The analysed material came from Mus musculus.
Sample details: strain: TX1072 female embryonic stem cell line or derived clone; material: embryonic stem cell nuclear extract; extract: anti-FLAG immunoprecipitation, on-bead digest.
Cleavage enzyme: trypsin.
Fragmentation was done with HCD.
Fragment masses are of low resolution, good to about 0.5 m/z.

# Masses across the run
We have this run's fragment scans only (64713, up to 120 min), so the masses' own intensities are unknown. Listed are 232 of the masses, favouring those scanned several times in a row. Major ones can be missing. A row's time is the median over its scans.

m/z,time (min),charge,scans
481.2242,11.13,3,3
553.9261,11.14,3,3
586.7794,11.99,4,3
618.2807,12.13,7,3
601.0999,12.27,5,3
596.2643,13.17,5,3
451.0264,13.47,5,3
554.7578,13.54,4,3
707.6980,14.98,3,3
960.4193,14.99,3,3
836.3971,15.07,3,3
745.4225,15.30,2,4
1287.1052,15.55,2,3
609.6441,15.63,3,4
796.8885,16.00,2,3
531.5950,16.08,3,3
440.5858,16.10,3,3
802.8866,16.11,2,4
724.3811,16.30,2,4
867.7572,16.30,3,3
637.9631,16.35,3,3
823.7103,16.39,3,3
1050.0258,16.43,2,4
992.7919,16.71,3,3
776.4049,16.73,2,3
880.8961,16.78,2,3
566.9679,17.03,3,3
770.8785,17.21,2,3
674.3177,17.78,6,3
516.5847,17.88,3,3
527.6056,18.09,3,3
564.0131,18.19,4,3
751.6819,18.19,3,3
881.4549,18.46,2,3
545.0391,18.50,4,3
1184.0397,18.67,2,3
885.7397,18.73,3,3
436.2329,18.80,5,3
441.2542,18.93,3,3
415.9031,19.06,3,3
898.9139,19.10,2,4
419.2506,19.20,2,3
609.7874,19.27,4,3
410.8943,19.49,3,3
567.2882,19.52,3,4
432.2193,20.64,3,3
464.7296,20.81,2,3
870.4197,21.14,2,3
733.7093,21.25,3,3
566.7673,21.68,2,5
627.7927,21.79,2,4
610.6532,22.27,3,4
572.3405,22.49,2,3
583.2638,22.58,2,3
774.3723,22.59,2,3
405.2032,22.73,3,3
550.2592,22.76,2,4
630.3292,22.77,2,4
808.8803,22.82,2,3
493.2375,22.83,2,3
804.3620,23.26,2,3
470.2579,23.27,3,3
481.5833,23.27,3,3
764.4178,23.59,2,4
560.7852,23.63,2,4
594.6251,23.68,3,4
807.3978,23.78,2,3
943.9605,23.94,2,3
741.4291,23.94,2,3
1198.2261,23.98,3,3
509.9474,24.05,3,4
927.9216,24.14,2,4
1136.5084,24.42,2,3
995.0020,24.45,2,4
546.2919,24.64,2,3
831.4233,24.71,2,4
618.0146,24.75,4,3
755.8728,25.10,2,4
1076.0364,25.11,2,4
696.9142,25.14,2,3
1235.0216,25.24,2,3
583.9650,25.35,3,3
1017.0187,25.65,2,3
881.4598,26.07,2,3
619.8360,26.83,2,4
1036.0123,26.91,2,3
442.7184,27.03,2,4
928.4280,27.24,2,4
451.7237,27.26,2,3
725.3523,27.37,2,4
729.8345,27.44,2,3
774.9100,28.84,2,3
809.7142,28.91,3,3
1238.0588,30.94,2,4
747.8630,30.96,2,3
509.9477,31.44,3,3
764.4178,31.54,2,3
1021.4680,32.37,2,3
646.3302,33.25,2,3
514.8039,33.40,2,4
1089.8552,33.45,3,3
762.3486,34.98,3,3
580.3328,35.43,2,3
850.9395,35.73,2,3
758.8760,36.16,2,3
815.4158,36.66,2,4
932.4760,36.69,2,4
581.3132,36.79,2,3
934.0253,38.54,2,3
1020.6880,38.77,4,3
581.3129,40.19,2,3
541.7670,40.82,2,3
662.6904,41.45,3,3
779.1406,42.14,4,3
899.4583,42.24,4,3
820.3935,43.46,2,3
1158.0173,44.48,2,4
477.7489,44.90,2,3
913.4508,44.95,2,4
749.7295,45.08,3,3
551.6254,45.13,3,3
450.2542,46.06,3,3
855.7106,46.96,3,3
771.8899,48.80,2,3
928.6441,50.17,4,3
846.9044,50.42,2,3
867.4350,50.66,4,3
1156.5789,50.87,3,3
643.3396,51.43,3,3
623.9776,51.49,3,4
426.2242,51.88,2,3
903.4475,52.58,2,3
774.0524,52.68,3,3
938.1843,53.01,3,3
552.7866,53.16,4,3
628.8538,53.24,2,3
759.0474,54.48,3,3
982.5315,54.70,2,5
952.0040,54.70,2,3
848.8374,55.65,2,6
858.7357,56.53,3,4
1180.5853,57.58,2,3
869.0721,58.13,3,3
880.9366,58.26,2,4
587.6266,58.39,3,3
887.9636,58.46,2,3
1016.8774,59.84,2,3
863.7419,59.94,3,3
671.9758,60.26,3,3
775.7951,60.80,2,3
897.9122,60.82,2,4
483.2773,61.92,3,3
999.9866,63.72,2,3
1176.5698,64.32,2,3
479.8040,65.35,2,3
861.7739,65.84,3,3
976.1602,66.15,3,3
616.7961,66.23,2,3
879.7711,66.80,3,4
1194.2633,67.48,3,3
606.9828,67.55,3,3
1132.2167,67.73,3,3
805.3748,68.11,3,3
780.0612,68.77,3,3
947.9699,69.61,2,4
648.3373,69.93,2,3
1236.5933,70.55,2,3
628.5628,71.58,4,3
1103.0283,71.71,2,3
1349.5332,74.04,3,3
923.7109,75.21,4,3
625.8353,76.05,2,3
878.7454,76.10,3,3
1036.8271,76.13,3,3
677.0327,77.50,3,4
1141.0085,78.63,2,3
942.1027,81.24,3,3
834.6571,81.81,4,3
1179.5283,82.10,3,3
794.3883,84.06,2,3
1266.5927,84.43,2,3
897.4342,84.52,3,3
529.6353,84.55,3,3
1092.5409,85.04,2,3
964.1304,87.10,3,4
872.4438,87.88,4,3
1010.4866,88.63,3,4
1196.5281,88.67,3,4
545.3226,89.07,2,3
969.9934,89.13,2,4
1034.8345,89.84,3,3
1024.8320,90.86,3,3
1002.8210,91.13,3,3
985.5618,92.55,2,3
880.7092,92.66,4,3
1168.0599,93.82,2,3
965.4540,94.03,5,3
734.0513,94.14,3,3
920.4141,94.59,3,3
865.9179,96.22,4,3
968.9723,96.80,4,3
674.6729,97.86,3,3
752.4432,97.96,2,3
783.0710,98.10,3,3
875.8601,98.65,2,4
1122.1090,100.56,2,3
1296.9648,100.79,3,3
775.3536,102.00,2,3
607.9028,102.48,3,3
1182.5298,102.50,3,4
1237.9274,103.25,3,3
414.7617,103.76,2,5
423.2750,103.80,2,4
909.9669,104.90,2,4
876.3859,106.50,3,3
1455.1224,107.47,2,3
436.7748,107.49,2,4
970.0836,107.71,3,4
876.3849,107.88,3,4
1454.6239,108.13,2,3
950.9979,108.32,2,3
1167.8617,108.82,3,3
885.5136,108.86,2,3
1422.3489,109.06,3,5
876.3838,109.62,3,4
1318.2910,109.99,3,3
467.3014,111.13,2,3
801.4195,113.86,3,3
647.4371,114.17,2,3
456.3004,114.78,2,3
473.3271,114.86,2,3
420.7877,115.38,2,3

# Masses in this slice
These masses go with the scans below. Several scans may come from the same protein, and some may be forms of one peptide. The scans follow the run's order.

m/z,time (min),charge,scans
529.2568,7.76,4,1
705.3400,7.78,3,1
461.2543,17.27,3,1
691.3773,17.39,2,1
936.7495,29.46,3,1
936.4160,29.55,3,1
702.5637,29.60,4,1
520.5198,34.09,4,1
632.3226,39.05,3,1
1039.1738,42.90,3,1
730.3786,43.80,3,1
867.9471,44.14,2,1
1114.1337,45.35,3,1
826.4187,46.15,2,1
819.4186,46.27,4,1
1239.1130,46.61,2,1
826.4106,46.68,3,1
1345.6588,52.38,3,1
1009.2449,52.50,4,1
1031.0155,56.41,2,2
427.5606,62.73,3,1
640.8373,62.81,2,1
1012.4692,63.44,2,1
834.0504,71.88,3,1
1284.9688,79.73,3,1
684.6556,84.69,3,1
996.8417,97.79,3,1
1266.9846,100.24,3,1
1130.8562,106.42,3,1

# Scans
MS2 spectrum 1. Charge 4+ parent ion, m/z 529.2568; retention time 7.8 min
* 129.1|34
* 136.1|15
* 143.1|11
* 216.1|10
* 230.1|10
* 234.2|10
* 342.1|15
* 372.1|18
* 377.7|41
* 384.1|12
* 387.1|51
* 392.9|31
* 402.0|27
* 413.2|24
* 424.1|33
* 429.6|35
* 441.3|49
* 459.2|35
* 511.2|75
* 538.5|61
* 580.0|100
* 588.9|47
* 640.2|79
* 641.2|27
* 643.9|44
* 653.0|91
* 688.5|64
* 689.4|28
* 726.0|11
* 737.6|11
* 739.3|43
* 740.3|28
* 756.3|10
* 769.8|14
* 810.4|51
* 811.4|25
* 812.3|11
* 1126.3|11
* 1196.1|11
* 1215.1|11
Interpreted peaks: a1 or y1-H2O 129.1 | y2-H2O 216.1 | y2 234.2 | b3 342.1 | b12^3+ 392.9 | a4 413.2 | y4 424.1 | b4 441.3 | b14^3+ 459.2 | y5 511.2 | b11^2+ 538.5 | b12-H2O^2+ 580.0 | b12^2+ 588.9 | y6 640.2 | y6 M+1 641.2 | b13-H2O^2+ 643.9 | b13^2+ 653.0 | b14^2+ 688.5 | y7 739.3 | y8 810.4 | y8 M+1 811.4
Best candidate: RGQVPGHASQGTQAVESSCSK (confidence 99%)

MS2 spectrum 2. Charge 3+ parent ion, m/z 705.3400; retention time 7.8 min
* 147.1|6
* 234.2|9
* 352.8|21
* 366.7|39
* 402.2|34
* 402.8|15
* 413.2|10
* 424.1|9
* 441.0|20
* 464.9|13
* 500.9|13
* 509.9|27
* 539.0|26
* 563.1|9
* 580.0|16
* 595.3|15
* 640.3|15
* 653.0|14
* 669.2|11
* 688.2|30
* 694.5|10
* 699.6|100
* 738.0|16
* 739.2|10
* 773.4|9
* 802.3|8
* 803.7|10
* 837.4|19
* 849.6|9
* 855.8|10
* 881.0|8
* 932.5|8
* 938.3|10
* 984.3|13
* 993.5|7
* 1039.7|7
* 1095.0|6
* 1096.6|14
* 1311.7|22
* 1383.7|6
The same neutral mass as scan 1, at another charge and at about the same time. Shared peaks include that scan's b13^2+, b14^2+, y2, y4 and y6.
Interpreted peaks: y1 147.1 | y2 234.2 | b7^2+ 366.7 | b8^2+ 402.2 | a4 413.2 | y4 424.1 | b10-H2O^2+ 500.9 | b10^2+ 509.9 | b12-H2O^2+ 580.0 | b6 595.3 | y6 640.3 | b13^2+ 653.0 | b14^2+ 688.2 | precursor-H2O^3+ 699.6 | b15^2+ 738.0 | b16^2+ 802.3 | y9 938.3 | b20^2+ 984.3 | y10 1039.7 | y11 1096.6 | y13 1311.7
Best candidate: RGQVPGHASQGTQAVESSCSK (confidence 99%)

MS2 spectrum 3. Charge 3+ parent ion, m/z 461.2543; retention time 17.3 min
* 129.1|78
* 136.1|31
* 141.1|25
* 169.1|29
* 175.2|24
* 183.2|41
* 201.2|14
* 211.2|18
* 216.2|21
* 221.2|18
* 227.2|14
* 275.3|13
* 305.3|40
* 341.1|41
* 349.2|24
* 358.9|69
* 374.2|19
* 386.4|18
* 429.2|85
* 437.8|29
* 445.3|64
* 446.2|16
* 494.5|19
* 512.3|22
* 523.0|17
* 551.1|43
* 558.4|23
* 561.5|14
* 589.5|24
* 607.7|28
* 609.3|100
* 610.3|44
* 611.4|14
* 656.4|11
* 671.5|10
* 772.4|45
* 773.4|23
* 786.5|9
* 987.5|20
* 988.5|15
Interpreted peaks: Imm-Y 136.1 | a2 141.1 | b2 169.1 | y1 175.2 | y5^2+ 305.3 | y3 349.2 | y11^3+ 437.8 | y8^2+ 494.5 | y4 512.3 | y9^2+ 551.1 | y10^2+ 607.7 | y5 609.3 | y5 M+1 610.3 | y6 772.4 | y8 987.5 | y8 M+1 988.5
Best candidate: APILSKYPYSSR (confidence 99%)

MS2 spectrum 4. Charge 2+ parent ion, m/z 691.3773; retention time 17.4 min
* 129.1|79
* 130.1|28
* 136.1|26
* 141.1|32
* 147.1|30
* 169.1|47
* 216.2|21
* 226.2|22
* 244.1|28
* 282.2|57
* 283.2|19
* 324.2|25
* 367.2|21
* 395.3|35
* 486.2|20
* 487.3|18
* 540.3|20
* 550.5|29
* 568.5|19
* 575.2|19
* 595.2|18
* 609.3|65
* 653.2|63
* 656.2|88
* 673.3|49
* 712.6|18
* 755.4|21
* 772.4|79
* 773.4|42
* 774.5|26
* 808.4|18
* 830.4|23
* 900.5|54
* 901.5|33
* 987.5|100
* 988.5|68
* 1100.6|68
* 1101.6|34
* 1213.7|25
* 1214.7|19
The same neutral mass as scan 3, at another charge and at about the same time. Shared peaks include scan 3's b2, y5, y6 and y8.
Interpreted peaks: Imm-Y 136.1 | a2 141.1 | b2 169.1 | y2-H2O 244.1 | b3 282.2 | a4 367.2 | b4 395.3 | y5 609.3 | y11^2+ 656.2 | b7-H2O or y6-NH3 755.4 | y6 772.4 | y7 900.5 | y7 M+1 901.5 | y8 987.5 | y8 M+1 988.5 | y9 1100.6 | y9 M+1 1101.6 | y10 1213.7 | y10 M+1 1214.7
Best candidate: APILSKYPYSSR (confidence 99%)

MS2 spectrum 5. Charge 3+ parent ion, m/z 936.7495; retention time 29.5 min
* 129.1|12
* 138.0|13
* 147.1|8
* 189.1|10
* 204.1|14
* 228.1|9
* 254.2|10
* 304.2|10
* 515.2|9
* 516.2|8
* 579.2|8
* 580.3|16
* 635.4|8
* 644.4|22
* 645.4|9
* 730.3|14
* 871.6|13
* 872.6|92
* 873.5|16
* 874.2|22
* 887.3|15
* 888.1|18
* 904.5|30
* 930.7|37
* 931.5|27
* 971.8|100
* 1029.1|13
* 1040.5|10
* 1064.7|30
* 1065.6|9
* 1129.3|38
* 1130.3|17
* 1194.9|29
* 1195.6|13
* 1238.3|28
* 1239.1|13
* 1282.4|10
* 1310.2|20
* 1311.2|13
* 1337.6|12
Interpreted peaks: y1-H2O 129.1 | y2^2+ 138.0 | y1 147.1 | b2 189.1 | b3-H2O 228.1 | y16^2+ 971.8 | y17^2+ 1029.1 | y18^2+ 1064.7 | y19^2+ 1129.3 | y20^2+ 1194.9 | y21^2+ 1238.3 | y23^2+ 1310.2
Best candidate: TSGSSMEADPNARPEEEARWEVCQK isolated at M+1 (confidence 85%); or another sequence or form (confidence 15%)

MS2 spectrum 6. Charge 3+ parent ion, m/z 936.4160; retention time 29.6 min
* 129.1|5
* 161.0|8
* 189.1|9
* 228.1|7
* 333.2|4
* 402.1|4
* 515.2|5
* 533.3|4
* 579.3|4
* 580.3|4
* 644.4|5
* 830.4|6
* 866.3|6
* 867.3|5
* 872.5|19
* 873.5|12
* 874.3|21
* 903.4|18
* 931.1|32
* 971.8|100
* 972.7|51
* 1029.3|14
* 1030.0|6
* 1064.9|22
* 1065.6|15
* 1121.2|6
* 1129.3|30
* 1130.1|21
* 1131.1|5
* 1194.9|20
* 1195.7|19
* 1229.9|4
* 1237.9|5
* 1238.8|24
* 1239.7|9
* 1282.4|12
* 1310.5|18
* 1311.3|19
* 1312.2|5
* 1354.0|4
Interpreted peaks: y1-H2O 129.1 | a2 161.0 | b2 189.1 | b3-H2O 228.1 | b4 333.2 | b5-H2O 402.1 | b6-H2O 533.3 | b9 866.3 | y16^2+ 971.8 | y17^2+ 1029.3 | y18^2+ 1064.9 | y19^2+ 1129.3 | y20^2+ 1194.9 | y21^2+ 1237.9 | y23^2+ 1310.5 | y24^2+ 1354.0
Best candidate: TSGSSMEADPNARPEEEARWEVCQK (confidence 90%)

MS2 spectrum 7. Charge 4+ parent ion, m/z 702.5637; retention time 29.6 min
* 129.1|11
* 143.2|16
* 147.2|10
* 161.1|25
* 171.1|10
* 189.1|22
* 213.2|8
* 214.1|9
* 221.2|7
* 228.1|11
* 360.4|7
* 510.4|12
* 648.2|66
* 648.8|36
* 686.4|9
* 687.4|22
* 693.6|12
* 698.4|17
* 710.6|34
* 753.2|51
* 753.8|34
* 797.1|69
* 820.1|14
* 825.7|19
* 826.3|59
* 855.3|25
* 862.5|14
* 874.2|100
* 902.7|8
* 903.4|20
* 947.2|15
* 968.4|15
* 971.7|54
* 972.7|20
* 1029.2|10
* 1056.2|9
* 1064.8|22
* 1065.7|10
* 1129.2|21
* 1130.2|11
Same neutral mass as scan 6, at another charge and at about the same time. Shared peaks include scan 6's b2, y16^2+, y17^2+, y18^2+ and y19^2+.
Interpreted peaks: y1-H2O 129.1 | y1 147.2 | a2 161.1 | b2-H2O 171.1 | b2 189.1 | b3-H2O 228.1 | y3-H2O 360.4 | y8^2+ 510.4 | y16^3+ 648.2 | y17^3+ 686.4 | precursor-H2O^4+ 698.4 | y19^3+ 753.2 | y20^3+ 797.1 | y21^3+ 825.7 | y23^3+ 874.2 | y24^3+ 902.7 | y16^2+ 971.7 | y17^2+ 1029.2 | y18^2+ 1064.8 | y19^2+ 1129.2
Best candidate: TSGSSMEADPNARPEEEARWEVCQK (confidence 90%)

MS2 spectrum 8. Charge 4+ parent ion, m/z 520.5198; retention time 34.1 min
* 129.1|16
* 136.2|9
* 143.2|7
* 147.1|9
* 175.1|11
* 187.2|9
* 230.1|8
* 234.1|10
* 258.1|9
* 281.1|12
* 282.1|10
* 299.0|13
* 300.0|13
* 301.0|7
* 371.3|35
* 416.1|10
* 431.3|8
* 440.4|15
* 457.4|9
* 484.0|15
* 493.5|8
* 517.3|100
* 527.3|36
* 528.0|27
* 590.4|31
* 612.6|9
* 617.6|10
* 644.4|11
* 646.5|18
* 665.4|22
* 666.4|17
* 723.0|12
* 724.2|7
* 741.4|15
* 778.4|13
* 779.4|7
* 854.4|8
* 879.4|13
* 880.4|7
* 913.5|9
Interpreted peaks: y1-H2O 129.1 | y1 147.1 | b2 230.1 | y2 234.1 | b6^2+ 371.3 | y8-H2O^2+ 431.3 | y8^2+ 440.4 | b8^2+ 457.4 | y9^2+ 484.0 | y10^2+ 527.3 | y12^2+ 612.6 | y17^3+ 617.6 | y6 665.4 | b6 741.4 | y7 778.4 | y7 M+1 779.4 | y8 879.4 | y8 M+1 880.4 | b8 913.5
Best candidate: NDLRIEDGISSTLSSKESK (confidence 99%)

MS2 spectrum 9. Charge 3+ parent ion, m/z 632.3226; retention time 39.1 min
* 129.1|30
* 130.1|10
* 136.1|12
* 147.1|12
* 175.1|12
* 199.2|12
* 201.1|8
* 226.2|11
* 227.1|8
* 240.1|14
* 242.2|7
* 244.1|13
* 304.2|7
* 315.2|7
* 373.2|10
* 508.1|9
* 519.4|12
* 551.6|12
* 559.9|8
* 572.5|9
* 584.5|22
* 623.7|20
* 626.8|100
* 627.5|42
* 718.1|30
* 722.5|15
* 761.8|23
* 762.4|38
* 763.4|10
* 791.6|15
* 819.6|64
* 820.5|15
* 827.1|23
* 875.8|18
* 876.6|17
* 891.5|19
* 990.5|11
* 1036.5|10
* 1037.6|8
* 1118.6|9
Interpreted peaks: y1-H2O 129.1 | Imm-Y 136.1 | y1 147.1 | b3-H2O 240.1 | y2-H2O 244.1 | b4 373.2 | y4 519.4 | y9^2+ 559.9 | y14^3+ 584.5 | y12^2+ 761.8 | y6 762.4 | y6 M+1 763.4 | y13^2+ 819.6 | y14^2+ 875.8 | y7 891.5 | y8 990.5 | y9 1118.6
Best candidate: GSLDYLKQVENETRDK (confidence 99%)

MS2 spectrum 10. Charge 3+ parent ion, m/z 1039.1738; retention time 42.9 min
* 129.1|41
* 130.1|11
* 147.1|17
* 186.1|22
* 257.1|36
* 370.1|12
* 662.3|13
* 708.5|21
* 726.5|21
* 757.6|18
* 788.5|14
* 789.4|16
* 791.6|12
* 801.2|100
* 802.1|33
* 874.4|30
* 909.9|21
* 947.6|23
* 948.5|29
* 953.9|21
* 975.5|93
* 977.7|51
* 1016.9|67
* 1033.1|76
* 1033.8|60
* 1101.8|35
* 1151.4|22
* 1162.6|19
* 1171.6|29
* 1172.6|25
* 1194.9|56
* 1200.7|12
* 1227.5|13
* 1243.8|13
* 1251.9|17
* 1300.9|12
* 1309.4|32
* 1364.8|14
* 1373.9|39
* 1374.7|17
Interpreted peaks: y1-H2O or b3^2+ 129.1 | y1 147.1 | b2 186.1 | b3 257.1 | b4 370.1 | y7 662.3 | y9 874.4 | y27^3+ 953.9 | y28^3+ 977.7 | precursor-H2O^3+ 1033.1 | y21^2+ 1101.8 | y22^2+ 1151.4 | y23^2+ 1194.9 | b23^2+ 1227.5 | y24^2+ 1251.9 | y25^2+ 1309.4 | y26-H2O^2+ 1364.8 | y26^2+ 1373.9
Best candidate: NAAIENDSVKPTRPSSNAIEFPDANCAGVK (confidence 90%)

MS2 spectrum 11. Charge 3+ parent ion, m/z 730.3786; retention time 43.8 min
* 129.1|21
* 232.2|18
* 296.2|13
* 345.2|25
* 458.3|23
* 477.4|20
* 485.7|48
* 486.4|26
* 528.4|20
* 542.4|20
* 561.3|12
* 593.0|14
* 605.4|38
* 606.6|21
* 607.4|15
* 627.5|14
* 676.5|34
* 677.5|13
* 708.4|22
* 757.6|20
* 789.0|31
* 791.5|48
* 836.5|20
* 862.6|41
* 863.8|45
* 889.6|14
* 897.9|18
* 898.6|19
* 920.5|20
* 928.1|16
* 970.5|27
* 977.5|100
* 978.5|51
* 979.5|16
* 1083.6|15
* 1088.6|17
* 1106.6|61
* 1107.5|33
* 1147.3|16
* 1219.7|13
Interpreted peaks: b2^2+ 129.1 | y2 232.2 | y3 345.2 | y4 458.3 | b9^2+ 485.7 | b10^2+ 542.4 | y5 605.4 | b5 627.5 | y6 676.5 | y6 M+1 677.5 | b14^2+ 757.6 | y7 791.5 | y8 920.5 | b9 970.5 | y9 977.5 | y9 M+1 978.5 | b10 1083.6 | y10-H2O 1088.6 | y10 1106.6 | y10 M+1 1107.5 | y11 1219.7
Best candidate: KQKELGNGDIEGEDAFLLGR (confidence 99%)

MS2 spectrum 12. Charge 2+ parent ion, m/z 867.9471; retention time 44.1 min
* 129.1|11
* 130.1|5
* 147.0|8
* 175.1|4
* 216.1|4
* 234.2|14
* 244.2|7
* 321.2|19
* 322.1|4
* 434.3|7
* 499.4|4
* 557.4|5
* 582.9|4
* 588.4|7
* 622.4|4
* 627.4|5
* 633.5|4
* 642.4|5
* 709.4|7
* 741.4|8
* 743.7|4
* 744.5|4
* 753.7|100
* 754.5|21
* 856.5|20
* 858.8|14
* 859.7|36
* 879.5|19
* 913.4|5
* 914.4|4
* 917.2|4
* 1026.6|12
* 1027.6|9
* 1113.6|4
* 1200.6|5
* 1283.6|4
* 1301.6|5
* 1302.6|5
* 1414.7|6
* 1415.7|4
Compared with scan 8, the neutral mass is about 344.17 Da lighter. The peaks in common include that scan's b6, b8, y1 and y2. Moved by the same mass: scan 8's y6 to 321.2 (y3 here), y7 to 434.3 (y4 here).
Interpreted peaks: y1-H2O 129.1 | y1 147.0 | y2-H2O 216.1 | y2 234.2 | y3 321.2 | y4 434.3 | b4 499.4 | b10^2+ 557.4 | y6 622.4 | y7 709.4 | b6 741.4 | y14-H2O^2+ 744.5 | y14^2+ 753.7 | b7 856.5 | precursor-H2O^2+ 858.8 | y9 879.5 | b8 913.4 | b9 1026.6 | b9 M+1 1027.6 | b10 1113.6 | b11 1200.6 | b12-H2O 1283.6 | b12 1301.6 | b12 M+1 1302.6 | b13 1414.7 | b13 M+1 1415.7
Best candidate: NDLRIEDGISSTLSSK (confidence 99%)

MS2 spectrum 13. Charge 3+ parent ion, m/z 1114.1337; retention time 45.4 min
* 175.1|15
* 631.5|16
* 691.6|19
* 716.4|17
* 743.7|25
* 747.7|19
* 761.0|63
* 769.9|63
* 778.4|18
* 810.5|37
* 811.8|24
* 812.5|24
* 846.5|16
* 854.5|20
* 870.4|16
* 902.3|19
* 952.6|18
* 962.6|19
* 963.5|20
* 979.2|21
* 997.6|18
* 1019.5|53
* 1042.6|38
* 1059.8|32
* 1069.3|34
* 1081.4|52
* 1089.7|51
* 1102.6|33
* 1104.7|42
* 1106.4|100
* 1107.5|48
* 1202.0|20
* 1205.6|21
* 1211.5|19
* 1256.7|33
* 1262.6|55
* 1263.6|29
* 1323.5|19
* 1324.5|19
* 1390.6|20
Interpreted peaks: y1 175.1 | b13^2+ 769.9 | b6 778.4 | y17^2+ 902.3 | y18^2+ 952.6 | y8 962.6 | y9 1019.5 | y10 1106.4 | y10 M+1 1107.5 | y11 1205.6 | y12 1262.6 | y12 M+1 1263.6 | b11 1323.5 | b11 M+1 1324.5 | y13 1390.6
Best candidate: HYAQYDADDDENTVAELQGVSGNCNNNNNR (confidence 90%)

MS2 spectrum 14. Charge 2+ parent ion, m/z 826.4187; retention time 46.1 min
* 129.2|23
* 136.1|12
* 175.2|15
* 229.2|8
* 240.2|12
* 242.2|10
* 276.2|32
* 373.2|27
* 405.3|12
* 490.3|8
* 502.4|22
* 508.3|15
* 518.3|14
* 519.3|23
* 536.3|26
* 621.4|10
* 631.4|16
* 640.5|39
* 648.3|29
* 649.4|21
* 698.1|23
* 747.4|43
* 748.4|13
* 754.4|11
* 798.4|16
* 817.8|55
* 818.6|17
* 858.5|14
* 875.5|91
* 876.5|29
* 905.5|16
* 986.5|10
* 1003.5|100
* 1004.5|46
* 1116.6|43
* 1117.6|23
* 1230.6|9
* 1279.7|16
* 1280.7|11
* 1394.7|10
Against scan 9, this peptide measures about 243.12 Da lighter. Shared peaks include that scan's b4. Moved by the same mass: scan 9's y4 to 276.2 (y2 here), y6 to 519.3 (y4 here), y7 to 648.3 (y5 here), y8 to 747.4 (y6 here), y9 to 875.5 (y7 here).
Interpreted peaks: Imm-Y 136.1 | y1 175.2 | b3-H2O 240.2 | y2 276.2 | b4 373.2 | y3 405.3 | y8^2+ 502.4 | a5 508.3 | b5-H2O 518.3 | y4 519.3 | b5 536.3 | a6 621.4 | b6-H2O or y10-H2O^2+ 631.4 | y10^2+ 640.5 | y5 648.3 | b6 649.4 | y11^2+ 698.1 | y6 747.4 | y6 M+1 748.4 | y12^2+ 754.4 | precursor-H2O^2+ 817.8 | y7 875.5 | y7 M+1 876.5 | b8 905.5 | y8-NH3 or b9-H2O 986.5 | y8 1003.5 | y9 1116.6 | y9 M+1 1117.6 | b11-NH3 1230.6 | y10 1279.7 | y10 M+1 1280.7 | y11 1394.7
Best candidate: GSLDYLKQVENETR (confidence 99%)

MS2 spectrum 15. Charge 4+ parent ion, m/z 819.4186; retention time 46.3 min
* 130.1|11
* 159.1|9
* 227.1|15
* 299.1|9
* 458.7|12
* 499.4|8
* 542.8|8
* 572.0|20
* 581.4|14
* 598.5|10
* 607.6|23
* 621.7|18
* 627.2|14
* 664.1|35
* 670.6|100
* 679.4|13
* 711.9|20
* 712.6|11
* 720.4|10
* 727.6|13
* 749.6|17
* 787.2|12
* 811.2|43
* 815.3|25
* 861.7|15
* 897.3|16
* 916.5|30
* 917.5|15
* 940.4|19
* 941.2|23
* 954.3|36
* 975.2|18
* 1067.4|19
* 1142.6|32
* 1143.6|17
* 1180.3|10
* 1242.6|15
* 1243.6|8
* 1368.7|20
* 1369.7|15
Interpreted peaks: Imm-W 159.1 | y7^2+ 458.7 | b8^2+ 499.4 | b9^2+ 542.8 | y9^2+ 572.0 | b10^2+ 607.6 | b11^2+ 664.1 | b19^3+ 711.9 | b12^2+ 712.6 | y5 720.4 | b21^3+ 787.2 | precursor-H2O^4+ 815.3 | y7 916.5 | y7 M+1 917.5 | b17^2+ 954.3 | y17^2+ 975.2 | b19^2+ 1067.4 | y9 1142.6 | y9 M+1 1143.6 | b21^2+ 1180.3 | y11 1368.7 | y11 M+1 1369.7
Best candidate: RIHNPLEHSELPGKQGLPEPEPVWTEER (confidence 90%)

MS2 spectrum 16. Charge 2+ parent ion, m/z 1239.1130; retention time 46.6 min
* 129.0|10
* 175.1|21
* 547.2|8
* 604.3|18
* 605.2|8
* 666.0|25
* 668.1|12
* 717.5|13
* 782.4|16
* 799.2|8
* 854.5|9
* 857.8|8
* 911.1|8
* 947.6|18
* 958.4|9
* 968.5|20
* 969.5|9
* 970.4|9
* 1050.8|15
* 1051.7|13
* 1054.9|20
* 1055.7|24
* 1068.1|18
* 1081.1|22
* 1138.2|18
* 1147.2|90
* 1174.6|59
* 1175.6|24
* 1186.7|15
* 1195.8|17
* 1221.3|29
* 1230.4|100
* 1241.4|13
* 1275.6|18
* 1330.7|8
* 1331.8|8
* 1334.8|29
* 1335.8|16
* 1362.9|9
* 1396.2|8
Interpreted peaks: y1 175.1 | y5 547.2 | y6 604.3 | y6 M+1 605.2 | y7 717.5 | y15^2+ 782.4 | y8 854.5 | y18^2+ 947.6 | y9 968.5 | y9 M+1 969.5 | y21^2+ 1068.1 | y23-H2O^2+ 1138.2 | y23^2+ 1147.2 | a13 1174.6 | y24-H2O^2+ 1186.7 | y24^2+ 1195.8 | precursor-H2O^2+ 1230.4 | y12 1275.6
Best candidate: SPGTGPSPFSSSLGHINHLGGSLDR (confidence 99%)

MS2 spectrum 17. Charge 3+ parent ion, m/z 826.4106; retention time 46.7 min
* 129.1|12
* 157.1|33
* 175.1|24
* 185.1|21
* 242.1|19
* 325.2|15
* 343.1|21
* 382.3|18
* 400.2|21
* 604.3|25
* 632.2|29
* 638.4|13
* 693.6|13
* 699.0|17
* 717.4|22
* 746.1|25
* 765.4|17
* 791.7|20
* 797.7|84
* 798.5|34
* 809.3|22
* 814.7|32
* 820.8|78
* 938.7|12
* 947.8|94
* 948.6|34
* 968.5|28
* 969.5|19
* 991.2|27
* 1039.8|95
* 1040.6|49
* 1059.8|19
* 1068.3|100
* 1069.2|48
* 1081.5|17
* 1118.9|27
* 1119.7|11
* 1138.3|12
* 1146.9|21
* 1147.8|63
Same neutral mass as scan 16, in a different charge state and at about the same time. Shared peaks include scan 16's y1, y6, y7, y9, y18^2+, y21^2+ and y23^2+.
Interpreted peaks: a2 or y1-H2O 157.1 | y1 175.1 | b2 185.1 | b3 242.1 | b4-H2O 325.2 | b4 343.1 | b5-H2O 382.3 | b5 400.2 | y6 604.3 | y18^3+ 632.2 | y12^2+ 638.4 | y20^3+ 693.6 | b15^2+ 699.0 | y7 717.4 | y23^3+ 765.4 | y24^3+ 797.7 | precursor-H2O^3+ 820.8 | y18-H2O^2+ 938.7 | y18^2+ 947.8 | y9 968.5 | y9 M+1 969.5 | y19^2+ 991.2 | y20^2+ 1039.8 | y21^2+ 1068.3 | y10 1081.5 | y22^2+ 1118.9 | y23-H2O^2+ 1138.3 | y23^2+ 1146.9
Best candidate: SPGTGPSPFSSSLGHINHLGGSLDR (confidence 99%)

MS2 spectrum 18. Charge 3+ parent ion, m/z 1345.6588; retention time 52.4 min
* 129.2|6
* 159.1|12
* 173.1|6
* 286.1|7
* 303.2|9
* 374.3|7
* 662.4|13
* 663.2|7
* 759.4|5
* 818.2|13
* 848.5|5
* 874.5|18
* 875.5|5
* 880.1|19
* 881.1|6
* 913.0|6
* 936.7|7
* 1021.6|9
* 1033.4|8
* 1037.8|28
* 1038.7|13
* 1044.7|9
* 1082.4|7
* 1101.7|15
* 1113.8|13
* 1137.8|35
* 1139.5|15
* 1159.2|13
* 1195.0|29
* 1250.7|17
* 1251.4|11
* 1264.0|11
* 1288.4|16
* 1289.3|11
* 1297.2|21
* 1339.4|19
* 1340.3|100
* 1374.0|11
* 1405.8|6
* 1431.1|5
Interpreted peaks: y1-H2O 129.2 | b2 173.1 | y3 303.2 | y4 374.3 | y7 662.4 | y8-H2O 759.4 | y9 874.5 | y9 M+1 875.5 | y10 1021.6 | b9 or y30-H2O^3+ 1033.4 | y20^2+ 1037.8 | y21^2+ 1101.7 | y23^2+ 1195.0 | b36^3+ 1264.0 | precursor-H2O^3+ 1339.4 | y26^2+ 1374.0
Best candidate: TALFENDKNAAIENDSVKPTRPSSNAIEFPDANCAGVK isolated at M+1 (confidence 80%); or another sequence or form (confidence 20%)

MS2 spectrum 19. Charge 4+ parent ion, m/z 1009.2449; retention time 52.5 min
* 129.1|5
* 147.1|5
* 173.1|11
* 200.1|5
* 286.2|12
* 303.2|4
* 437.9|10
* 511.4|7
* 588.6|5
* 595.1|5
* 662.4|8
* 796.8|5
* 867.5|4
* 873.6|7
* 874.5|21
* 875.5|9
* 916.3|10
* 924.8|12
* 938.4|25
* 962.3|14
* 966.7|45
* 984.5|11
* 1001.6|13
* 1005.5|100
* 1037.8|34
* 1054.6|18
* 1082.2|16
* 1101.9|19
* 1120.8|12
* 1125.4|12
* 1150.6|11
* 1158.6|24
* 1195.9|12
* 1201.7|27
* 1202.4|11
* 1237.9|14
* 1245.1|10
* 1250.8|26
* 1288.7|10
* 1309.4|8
Against scan 10, this peptide measures about 918.45 Da heavier. Recurring here: that scan's y1, y7, y9, y21^2+ and y25^2+. Shifted by that mass: that scan's b4 to 1288.7 (b12 here).
Interpreted peaks: y1-H2O 129.1 | y1 147.1 | b2 173.1 | b3 286.2 | y3 303.2 | y9^2+ 437.9 | y10^2+ 511.4 | b11^2+ 588.6 | y7 662.4 | y23^3+ 796.8 | y9 874.5 | y9 M+1 875.5 | y26^3+ 916.3 | b26^3+ 924.8 | y18^2+ 938.4 | b27^3+ 962.3 | y20^2+ 1037.8 | b29^3+ 1054.6 | y31^3+ 1082.2 | y21^2+ 1101.9 | y11 1150.6 | y34^3+ 1201.7 | b12 1288.7 | y25^2+ 1309.4
Best candidate: TALFENDKNAAIENDSVKPTRPSSNAIEFPDANCAGVK (confidence 99%)

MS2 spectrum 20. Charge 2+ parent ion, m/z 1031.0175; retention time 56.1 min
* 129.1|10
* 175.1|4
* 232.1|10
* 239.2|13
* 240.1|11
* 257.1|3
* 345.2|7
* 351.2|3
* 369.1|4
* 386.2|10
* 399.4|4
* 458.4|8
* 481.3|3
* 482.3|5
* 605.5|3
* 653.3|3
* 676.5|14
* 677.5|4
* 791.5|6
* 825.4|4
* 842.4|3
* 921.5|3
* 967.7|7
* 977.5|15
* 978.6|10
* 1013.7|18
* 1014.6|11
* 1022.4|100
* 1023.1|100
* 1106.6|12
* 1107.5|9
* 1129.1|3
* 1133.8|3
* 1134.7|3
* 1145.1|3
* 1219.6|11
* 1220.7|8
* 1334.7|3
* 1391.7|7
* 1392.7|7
Against scan 11, this peptide measures about 128.09 Da lighter. The peaks in common include scan 11's y3, y4, y5, y6, y7, y9, y10 and y11. Shifted by that mass: scan 11's b9 to 842.4 (b8 here).
Interpreted peaks: y1 175.1 | y2 232.1 | b2-H2O 239.2 | b2 257.1 | y3 345.2 | b3-NH3 369.1 | b3 386.2 | y4 458.4 | b4-H2O 481.3 | b4-NH3 482.3 | y5 605.5 | b6-NH3 653.3 | y6 676.5 | y6 M+1 677.5 | y7 791.5 | b8-NH3 825.4 | b8 842.4 | y9 977.5 | y9 M+1 978.6 | precursor-H2O^2+ 1022.4 | y10 1106.6 | y10 M+1 1107.5 | y11 1219.6 | y11 M+1 1220.7 | y12 1334.7 | y13 1391.7 | y13 M+1 1392.7
Best candidate: QKELGNGDIEGEDAFLLGR (confidence 99%)

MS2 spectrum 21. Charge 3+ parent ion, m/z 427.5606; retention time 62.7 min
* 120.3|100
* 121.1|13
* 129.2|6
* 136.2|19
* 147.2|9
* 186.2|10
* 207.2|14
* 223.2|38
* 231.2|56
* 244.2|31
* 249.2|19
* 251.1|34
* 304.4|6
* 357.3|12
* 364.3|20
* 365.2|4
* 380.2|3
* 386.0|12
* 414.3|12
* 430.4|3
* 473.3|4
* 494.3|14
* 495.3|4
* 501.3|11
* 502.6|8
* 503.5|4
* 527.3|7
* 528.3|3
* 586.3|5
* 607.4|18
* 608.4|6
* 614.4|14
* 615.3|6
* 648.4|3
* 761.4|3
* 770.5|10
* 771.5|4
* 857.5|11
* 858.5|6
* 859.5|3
Interpreted peaks: Imm-F 120.3 | y1-H2O 129.2 | Imm-Y 136.2 | y1 147.2 | y2 244.2 | a2 249.2 | y5^2+ 304.4 | y3 357.3 | y6^2+ 386.0 | y4 494.3 | y4 M+1 495.3 | y8^2+ 502.6 | y5 607.4 | y5 M+1 608.4 | y6 770.5 | y6 M+1 771.5 | y7 857.5 | y7 M+1 858.5
Best candidate: EFFSYLHLPK (confidence 99%)

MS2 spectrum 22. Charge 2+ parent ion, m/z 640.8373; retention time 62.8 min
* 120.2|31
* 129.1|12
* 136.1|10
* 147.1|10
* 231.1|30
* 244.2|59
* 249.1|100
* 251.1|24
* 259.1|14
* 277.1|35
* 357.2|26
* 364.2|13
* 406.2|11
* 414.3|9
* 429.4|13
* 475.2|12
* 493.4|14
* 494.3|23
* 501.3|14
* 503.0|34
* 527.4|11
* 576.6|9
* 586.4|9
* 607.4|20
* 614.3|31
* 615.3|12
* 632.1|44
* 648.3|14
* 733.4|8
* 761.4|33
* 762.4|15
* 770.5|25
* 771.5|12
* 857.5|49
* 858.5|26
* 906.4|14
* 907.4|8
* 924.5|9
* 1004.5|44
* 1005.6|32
The same neutral mass as scan 21, at another charge and at about the same time. The peaks in common include scan 21's y1, y2, y3, y4, y5, y6, y7 and y8^2+.
Interpreted peaks: Imm-F 120.2 | y1-H2O 129.1 | Imm-Y 136.1 | y1 147.1 | y2 244.2 | a2 249.1 | b2-H2O 259.1 | b2 277.1 | y3 357.2 | b3-H2O 406.2 | y7^2+ 429.4 | y4 494.3 | y8^2+ 503.0 | y5 607.4 | precursor-H2O^2+ 632.1 | y6 770.5 | y6 M+1 771.5 | y7 857.5 | y7 M+1 858.5 | b7-H2O 906.4 | b7-H2O M+1 907.4 | b7 924.5 | y8 1004.5 | y8 M+1 1005.6
Best candidate: EFFSYLHLPK (confidence 99%)

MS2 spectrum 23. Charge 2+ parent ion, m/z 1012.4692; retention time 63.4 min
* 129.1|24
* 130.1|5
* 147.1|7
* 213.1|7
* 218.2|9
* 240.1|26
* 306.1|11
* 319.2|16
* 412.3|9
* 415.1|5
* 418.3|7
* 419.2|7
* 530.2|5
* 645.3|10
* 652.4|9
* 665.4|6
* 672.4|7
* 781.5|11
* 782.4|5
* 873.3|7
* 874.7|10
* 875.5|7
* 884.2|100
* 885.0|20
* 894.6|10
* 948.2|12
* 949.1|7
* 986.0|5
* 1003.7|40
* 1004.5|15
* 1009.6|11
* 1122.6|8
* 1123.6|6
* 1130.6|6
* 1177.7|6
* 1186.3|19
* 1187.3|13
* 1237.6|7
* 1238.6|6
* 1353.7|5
Interpreted peaks: y1-H2O 129.1 | y1 147.1 | y2 218.2 | b2-H2O 240.1 | y3 319.2 | y4 418.3 | y6 652.4 | b6 672.4 | y7 781.5 | y7 M+1 782.4 | y16^2+ 884.2 | y8 894.6 | y17^2+ 948.2 | precursor-H2O^2+ 1003.7 | y9 1009.6 | y10 1122.6 | y10 M+1 1123.6 | b10 1130.6 | y11 1237.6 | y11 M+1 1238.6
Best candidate: EKPDSDDDLDIESFVTAK (confidence 99%)

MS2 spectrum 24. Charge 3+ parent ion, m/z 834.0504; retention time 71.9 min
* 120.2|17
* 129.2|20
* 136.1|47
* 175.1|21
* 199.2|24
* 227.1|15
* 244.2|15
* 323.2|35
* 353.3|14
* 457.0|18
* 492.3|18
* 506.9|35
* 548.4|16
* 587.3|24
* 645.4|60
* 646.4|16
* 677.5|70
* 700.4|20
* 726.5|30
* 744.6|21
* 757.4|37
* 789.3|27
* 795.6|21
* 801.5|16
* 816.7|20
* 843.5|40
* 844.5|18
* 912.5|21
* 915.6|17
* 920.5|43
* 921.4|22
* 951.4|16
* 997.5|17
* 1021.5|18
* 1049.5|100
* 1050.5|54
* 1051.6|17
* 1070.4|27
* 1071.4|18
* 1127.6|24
Interpreted peaks: a1 129.2 | Imm-Y 136.1 | y1 175.1 | b2-NH3 227.1 | b2 244.2 | y5^2+ 323.2 | y8-H3PO4^2+ 457.0 | y9-H3PO4^2+ 492.3 | y4 548.4 | b5 587.3 | y5 645.4 | y5 M+1 646.4 | y13-H3PO4^2+ or y12^2+ 677.5 | b6 700.4 | y13^2+ 726.5 | b7 757.4 | precursor-H3PO4^3+ 801.5 | y7 843.5 | y7 M+1 844.5 | y8-H3PO4 912.5 | b8 920.5 | b8 M+1 921.4 | a9 1021.5 | b9 1049.5 | b9 M+1 1050.5 | y11-H3PO4 1127.6
Best candidate: RSDLDLGYEPEGSAS[+79.9663]PTPPYLR (confidence 95%)

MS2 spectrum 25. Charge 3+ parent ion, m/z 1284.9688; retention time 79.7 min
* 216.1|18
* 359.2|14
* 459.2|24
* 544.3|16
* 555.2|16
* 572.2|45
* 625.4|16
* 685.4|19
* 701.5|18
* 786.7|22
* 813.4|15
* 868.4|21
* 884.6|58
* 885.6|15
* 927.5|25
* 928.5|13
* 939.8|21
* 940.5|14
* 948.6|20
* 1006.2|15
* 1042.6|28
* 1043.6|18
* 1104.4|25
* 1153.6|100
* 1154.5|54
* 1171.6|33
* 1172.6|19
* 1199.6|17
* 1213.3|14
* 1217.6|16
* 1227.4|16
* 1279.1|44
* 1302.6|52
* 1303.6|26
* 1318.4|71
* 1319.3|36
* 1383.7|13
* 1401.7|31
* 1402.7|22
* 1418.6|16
Interpreted peaks: b2 216.1 | y3 359.2 | b4 459.2 | a5 544.3 | b5-NH3 555.2 | b5 572.2 | y5 625.4 | b6 685.4 | y12^2+ 701.5 | y14^2+ 786.7 | b7 813.4 | y16^2+ 884.6 | y8 927.5 | y8 M+1 928.5 | y17^2+ 948.6 | y18^2+ 1006.2 | y9 1042.6 | y9 M+1 1043.6 | y10-H2O 1153.6 | y10-H2O M+1 1154.5 | y10 1171.6 | y10 M+1 1172.6 | b11-H2O 1199.6 | b11 1217.6 | y11 1302.6 | y11 M+1 1303.6 | y24^2+ 1318.4 | y12-H2O 1383.7 | y12 1401.7 | y12 M+1 1402.7 | y26^2+ 1418.6
Best candidate: SQENILQGFSLPNKEGVDQPVAVVMEDSSQHEALR isolated at M+1 (confidence 80%); or SQENILQGFSLPNKEGVDQ[+0.9840]PVAVVMEDSSQHEALR (confidence 5%); or another sequence or form (confidence 15%)

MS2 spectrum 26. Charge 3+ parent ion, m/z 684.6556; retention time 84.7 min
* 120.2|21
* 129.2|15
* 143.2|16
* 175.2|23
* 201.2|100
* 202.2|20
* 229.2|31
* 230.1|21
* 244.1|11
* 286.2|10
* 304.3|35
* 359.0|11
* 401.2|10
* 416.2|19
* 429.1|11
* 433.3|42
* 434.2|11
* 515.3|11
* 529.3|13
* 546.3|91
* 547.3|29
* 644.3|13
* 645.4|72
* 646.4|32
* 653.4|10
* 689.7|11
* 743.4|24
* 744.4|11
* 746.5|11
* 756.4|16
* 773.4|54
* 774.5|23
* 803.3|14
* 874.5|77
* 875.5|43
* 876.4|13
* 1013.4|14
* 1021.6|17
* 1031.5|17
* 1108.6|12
Interpreted peaks: Imm-F 120.2 | y1 175.2 | a2 201.2 | b2 229.2 | b3 286.2 | y2 304.3 | b4 401.2 | y3-NH3 416.2 | y3 433.3 | y3 M+1 434.2 | b5 529.3 | y4 546.3 | y4 M+1 547.3 | b6 644.3 | y5 645.4 | y5 M+1 646.4 | b7 743.4 | b7 M+1 744.4 | y6-NH3 756.4 | y6 773.4 | y6 M+1 774.5 | y7 874.5 | y7 M+1 875.5 | y8 1021.6 | b10 1031.5 | y9 1108.6
Best candidate: DLGDQDVSNSFTQVLEER (confidence 99%)

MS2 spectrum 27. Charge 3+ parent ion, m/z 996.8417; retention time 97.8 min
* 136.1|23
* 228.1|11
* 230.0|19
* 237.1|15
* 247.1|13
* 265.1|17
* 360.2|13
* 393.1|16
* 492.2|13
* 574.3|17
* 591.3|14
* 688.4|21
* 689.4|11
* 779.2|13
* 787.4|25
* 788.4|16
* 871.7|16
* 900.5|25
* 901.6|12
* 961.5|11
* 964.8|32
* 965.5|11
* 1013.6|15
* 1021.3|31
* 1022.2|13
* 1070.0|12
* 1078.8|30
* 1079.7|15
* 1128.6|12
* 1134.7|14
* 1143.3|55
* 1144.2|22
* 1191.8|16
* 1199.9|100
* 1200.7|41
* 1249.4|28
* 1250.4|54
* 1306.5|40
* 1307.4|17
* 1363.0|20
Interpreted peaks: Imm-Y 136.1 | a2 237.1 | b2-H2O 247.1 | b2 265.1 | b3-H2O 360.2 | b4 492.2 | y4 574.3 | b5 591.3 | y5 688.4 | y5 M+1 689.4 | y13^2+ 779.2 | y6 787.4 | y6 M+1 788.4 | y15^2+ 871.7 | y7 900.5 | y7 M+1 901.6 | y17^2+ 964.8 | y8 1013.6 | y18^2+ 1021.3 | y19-NH3^2+ or y19-H2O^2+ 1070.0 | y19^2+ 1078.8 | y9 1128.6 | y20^2+ 1143.3 | y21^2+ 1199.9 | y22^2+ 1249.4 | y23^2+ 1306.5 | y24^2+ 1363.0
Best candidate: YTLNVLEDLGEGQKANDDIIVNWVNR (confidence 99%)

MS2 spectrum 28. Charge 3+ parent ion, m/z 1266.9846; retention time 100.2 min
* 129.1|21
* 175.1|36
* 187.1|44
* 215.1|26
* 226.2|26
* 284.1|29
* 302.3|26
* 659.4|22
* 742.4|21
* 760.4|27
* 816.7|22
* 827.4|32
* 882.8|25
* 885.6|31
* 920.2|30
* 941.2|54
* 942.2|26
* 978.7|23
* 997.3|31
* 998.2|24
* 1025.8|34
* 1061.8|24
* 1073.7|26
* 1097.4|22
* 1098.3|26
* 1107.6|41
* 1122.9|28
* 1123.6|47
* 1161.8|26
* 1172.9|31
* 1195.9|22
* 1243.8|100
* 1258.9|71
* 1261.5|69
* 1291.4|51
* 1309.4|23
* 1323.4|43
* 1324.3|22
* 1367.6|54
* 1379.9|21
Interpreted peaks: y1 175.1 | b7 827.4 | b16^2+ 941.2 | b17^2+ 997.3 | b18^2+ 1061.8 | b19^2+ 1097.4 | b20^2+ 1161.8 | b23^2+ 1291.4
Best candidate: NLQRAEDELLDLQDKVIQAEGSDSSTLAEIEVLR isolated at M+1 (confidence 35%); or another sequence or form (confidence 65%)

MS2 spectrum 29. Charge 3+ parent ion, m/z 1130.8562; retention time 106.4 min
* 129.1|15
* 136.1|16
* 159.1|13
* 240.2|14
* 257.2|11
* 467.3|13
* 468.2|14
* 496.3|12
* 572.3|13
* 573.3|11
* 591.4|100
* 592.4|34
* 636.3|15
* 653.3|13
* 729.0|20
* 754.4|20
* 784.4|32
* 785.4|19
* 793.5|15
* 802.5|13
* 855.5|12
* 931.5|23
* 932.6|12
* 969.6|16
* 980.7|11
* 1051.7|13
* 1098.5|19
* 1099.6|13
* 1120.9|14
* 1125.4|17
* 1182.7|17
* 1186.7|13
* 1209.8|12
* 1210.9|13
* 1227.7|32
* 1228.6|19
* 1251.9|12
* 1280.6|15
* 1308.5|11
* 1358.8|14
Interpreted peaks: y1-H2O or b2^2+ 129.1 | Imm-Y 136.1 | b2-NH3 240.2 | b2 257.2 | b4-H2O 467.3 | b4-NH3 468.2 | y5 591.4 | y5 M+1 592.4 | b6-NH3 636.3 | b6 653.3 | y6 754.4 | b7 784.4 | b7 M+1 785.4 | b14-H2O^2+ 793.5 | b14^2+ 802.5 | y7 855.5 | b8 931.5 | b8 M+1 932.6 | y8 969.6 | y9 1098.5 | y9 M+1 1099.6 | y10 1227.7 | y11 1358.8
Best candidate: QQIDPAMFDQAQTEIQSTMEENTYPSFLK (confidence 90%)

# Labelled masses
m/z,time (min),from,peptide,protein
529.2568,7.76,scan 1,RGQVPGHASQGTQAVESSCSK,Luzp1
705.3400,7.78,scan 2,RGQVPGHASQGTQAVESSCSK,Luzp1
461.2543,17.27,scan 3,APILSKYPYSSR,Luzp1
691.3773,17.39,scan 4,APILSKYPYSSR,Luzp1
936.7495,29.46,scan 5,TSGSSMEADPNARPEEEARWEVCQK isolated at M+1,N4bp3
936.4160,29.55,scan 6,TSGSSMEADPNARPEEEARWEVCQK,N4bp3
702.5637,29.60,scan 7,TSGSSMEADPNARPEEEARWEVCQK,N4bp3
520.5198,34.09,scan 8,NDLRIEDGISSTLSSKESK,Luzp1
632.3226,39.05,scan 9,GSLDYLKQVENETRDK,Luzp1
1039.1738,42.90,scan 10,NAAIENDSVKPTRPSSNAIEFPDANCAGVK,Luzp1
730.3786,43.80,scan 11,KQKELGNGDIEGEDAFLLGR,Luzp1
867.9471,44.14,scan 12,NDLRIEDGISSTLSSK,Luzp1
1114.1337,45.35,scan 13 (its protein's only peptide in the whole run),HYAQYDADDDENTVAELQGVSGNCNNNNNR,Ppp1r9a (rests on one peptide)
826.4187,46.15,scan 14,GSLDYLKQVENETR,Luzp1
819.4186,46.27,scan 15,RIHNPLEHSELPGKQGLPEPEPVWTEER,Luzp1
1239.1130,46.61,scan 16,SPGTGPSPFSSSLGHINHLGGSLDR,N4bp3
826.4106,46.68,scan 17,SPGTGPSPFSSSLGHINHLGGSLDR,N4bp3
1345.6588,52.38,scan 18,TALFENDKNAAIENDSVKPTRPSSNAIEFPDANCAGVK isolated at M+1 (uncertain),"Luzp1, if the peptide is right"
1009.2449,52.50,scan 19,TALFENDKNAAIENDSVKPTRPSSNAIEFPDANCAGVK,Luzp1
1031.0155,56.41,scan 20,QKELGNGDIEGEDAFLLGR,Luzp1
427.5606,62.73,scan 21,EFFSYLHLPK,N4bp3
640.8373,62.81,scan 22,EFFSYLHLPK,N4bp3
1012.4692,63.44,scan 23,EKPDSDDDLDIESFVTAK,Luzp1
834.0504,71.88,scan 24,RSDLDLGYEPEGSAS[+79.9663]PTPPYLR,Axin1
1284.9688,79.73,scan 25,SQENILQGFSLPNKEGVDQPVAVVMEDSSQHEALR isolated at M+1 (uncertain),Luzp1
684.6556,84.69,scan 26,DLGDQDVSNSFTQVLEER,N4bp3
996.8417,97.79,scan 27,YTLNVLEDLGEGQKANDDIIVNWVNR,Pls3
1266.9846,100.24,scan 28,NLQRAEDELLDLQDKVIQAEGSDSSTLAEIEVLR isolated at M+1 (only a guess),"Luzp1, if the peptide is right"
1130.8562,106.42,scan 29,QQIDPAMFDQAQTEIQSTMEENTYPSFLK,Axin1

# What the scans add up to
- Scans 1, 2, 3, 4, 8, 9, 10, 11, 12, 14, 15, 19, 20, 23 and 25: 13 peptides of Leucine zipper protein 1 (Luzp1, Q8R4U7). These scans cover residues 239-257, 260-275, 350-369, 543-563, 600-646, 656-673, 703-740 and 1030-1057 of its 1068 residues. Scans 18 and 28 may belong here too.
- Scans 5, 6, 7, 16, 17, 21, 22 and 26: 4 peptides of NEDD4-binding protein 3 (N4bp3, Q8C7U1). These scans cover residues 54-63, 194-218, 265-282 and 342-366 of its 537 residues.
- Scans 24 and 29: 2 peptides of Axin-1 (Axin1, O35625). These scans cover residues 63-84 and 175-203 of its 863 residues.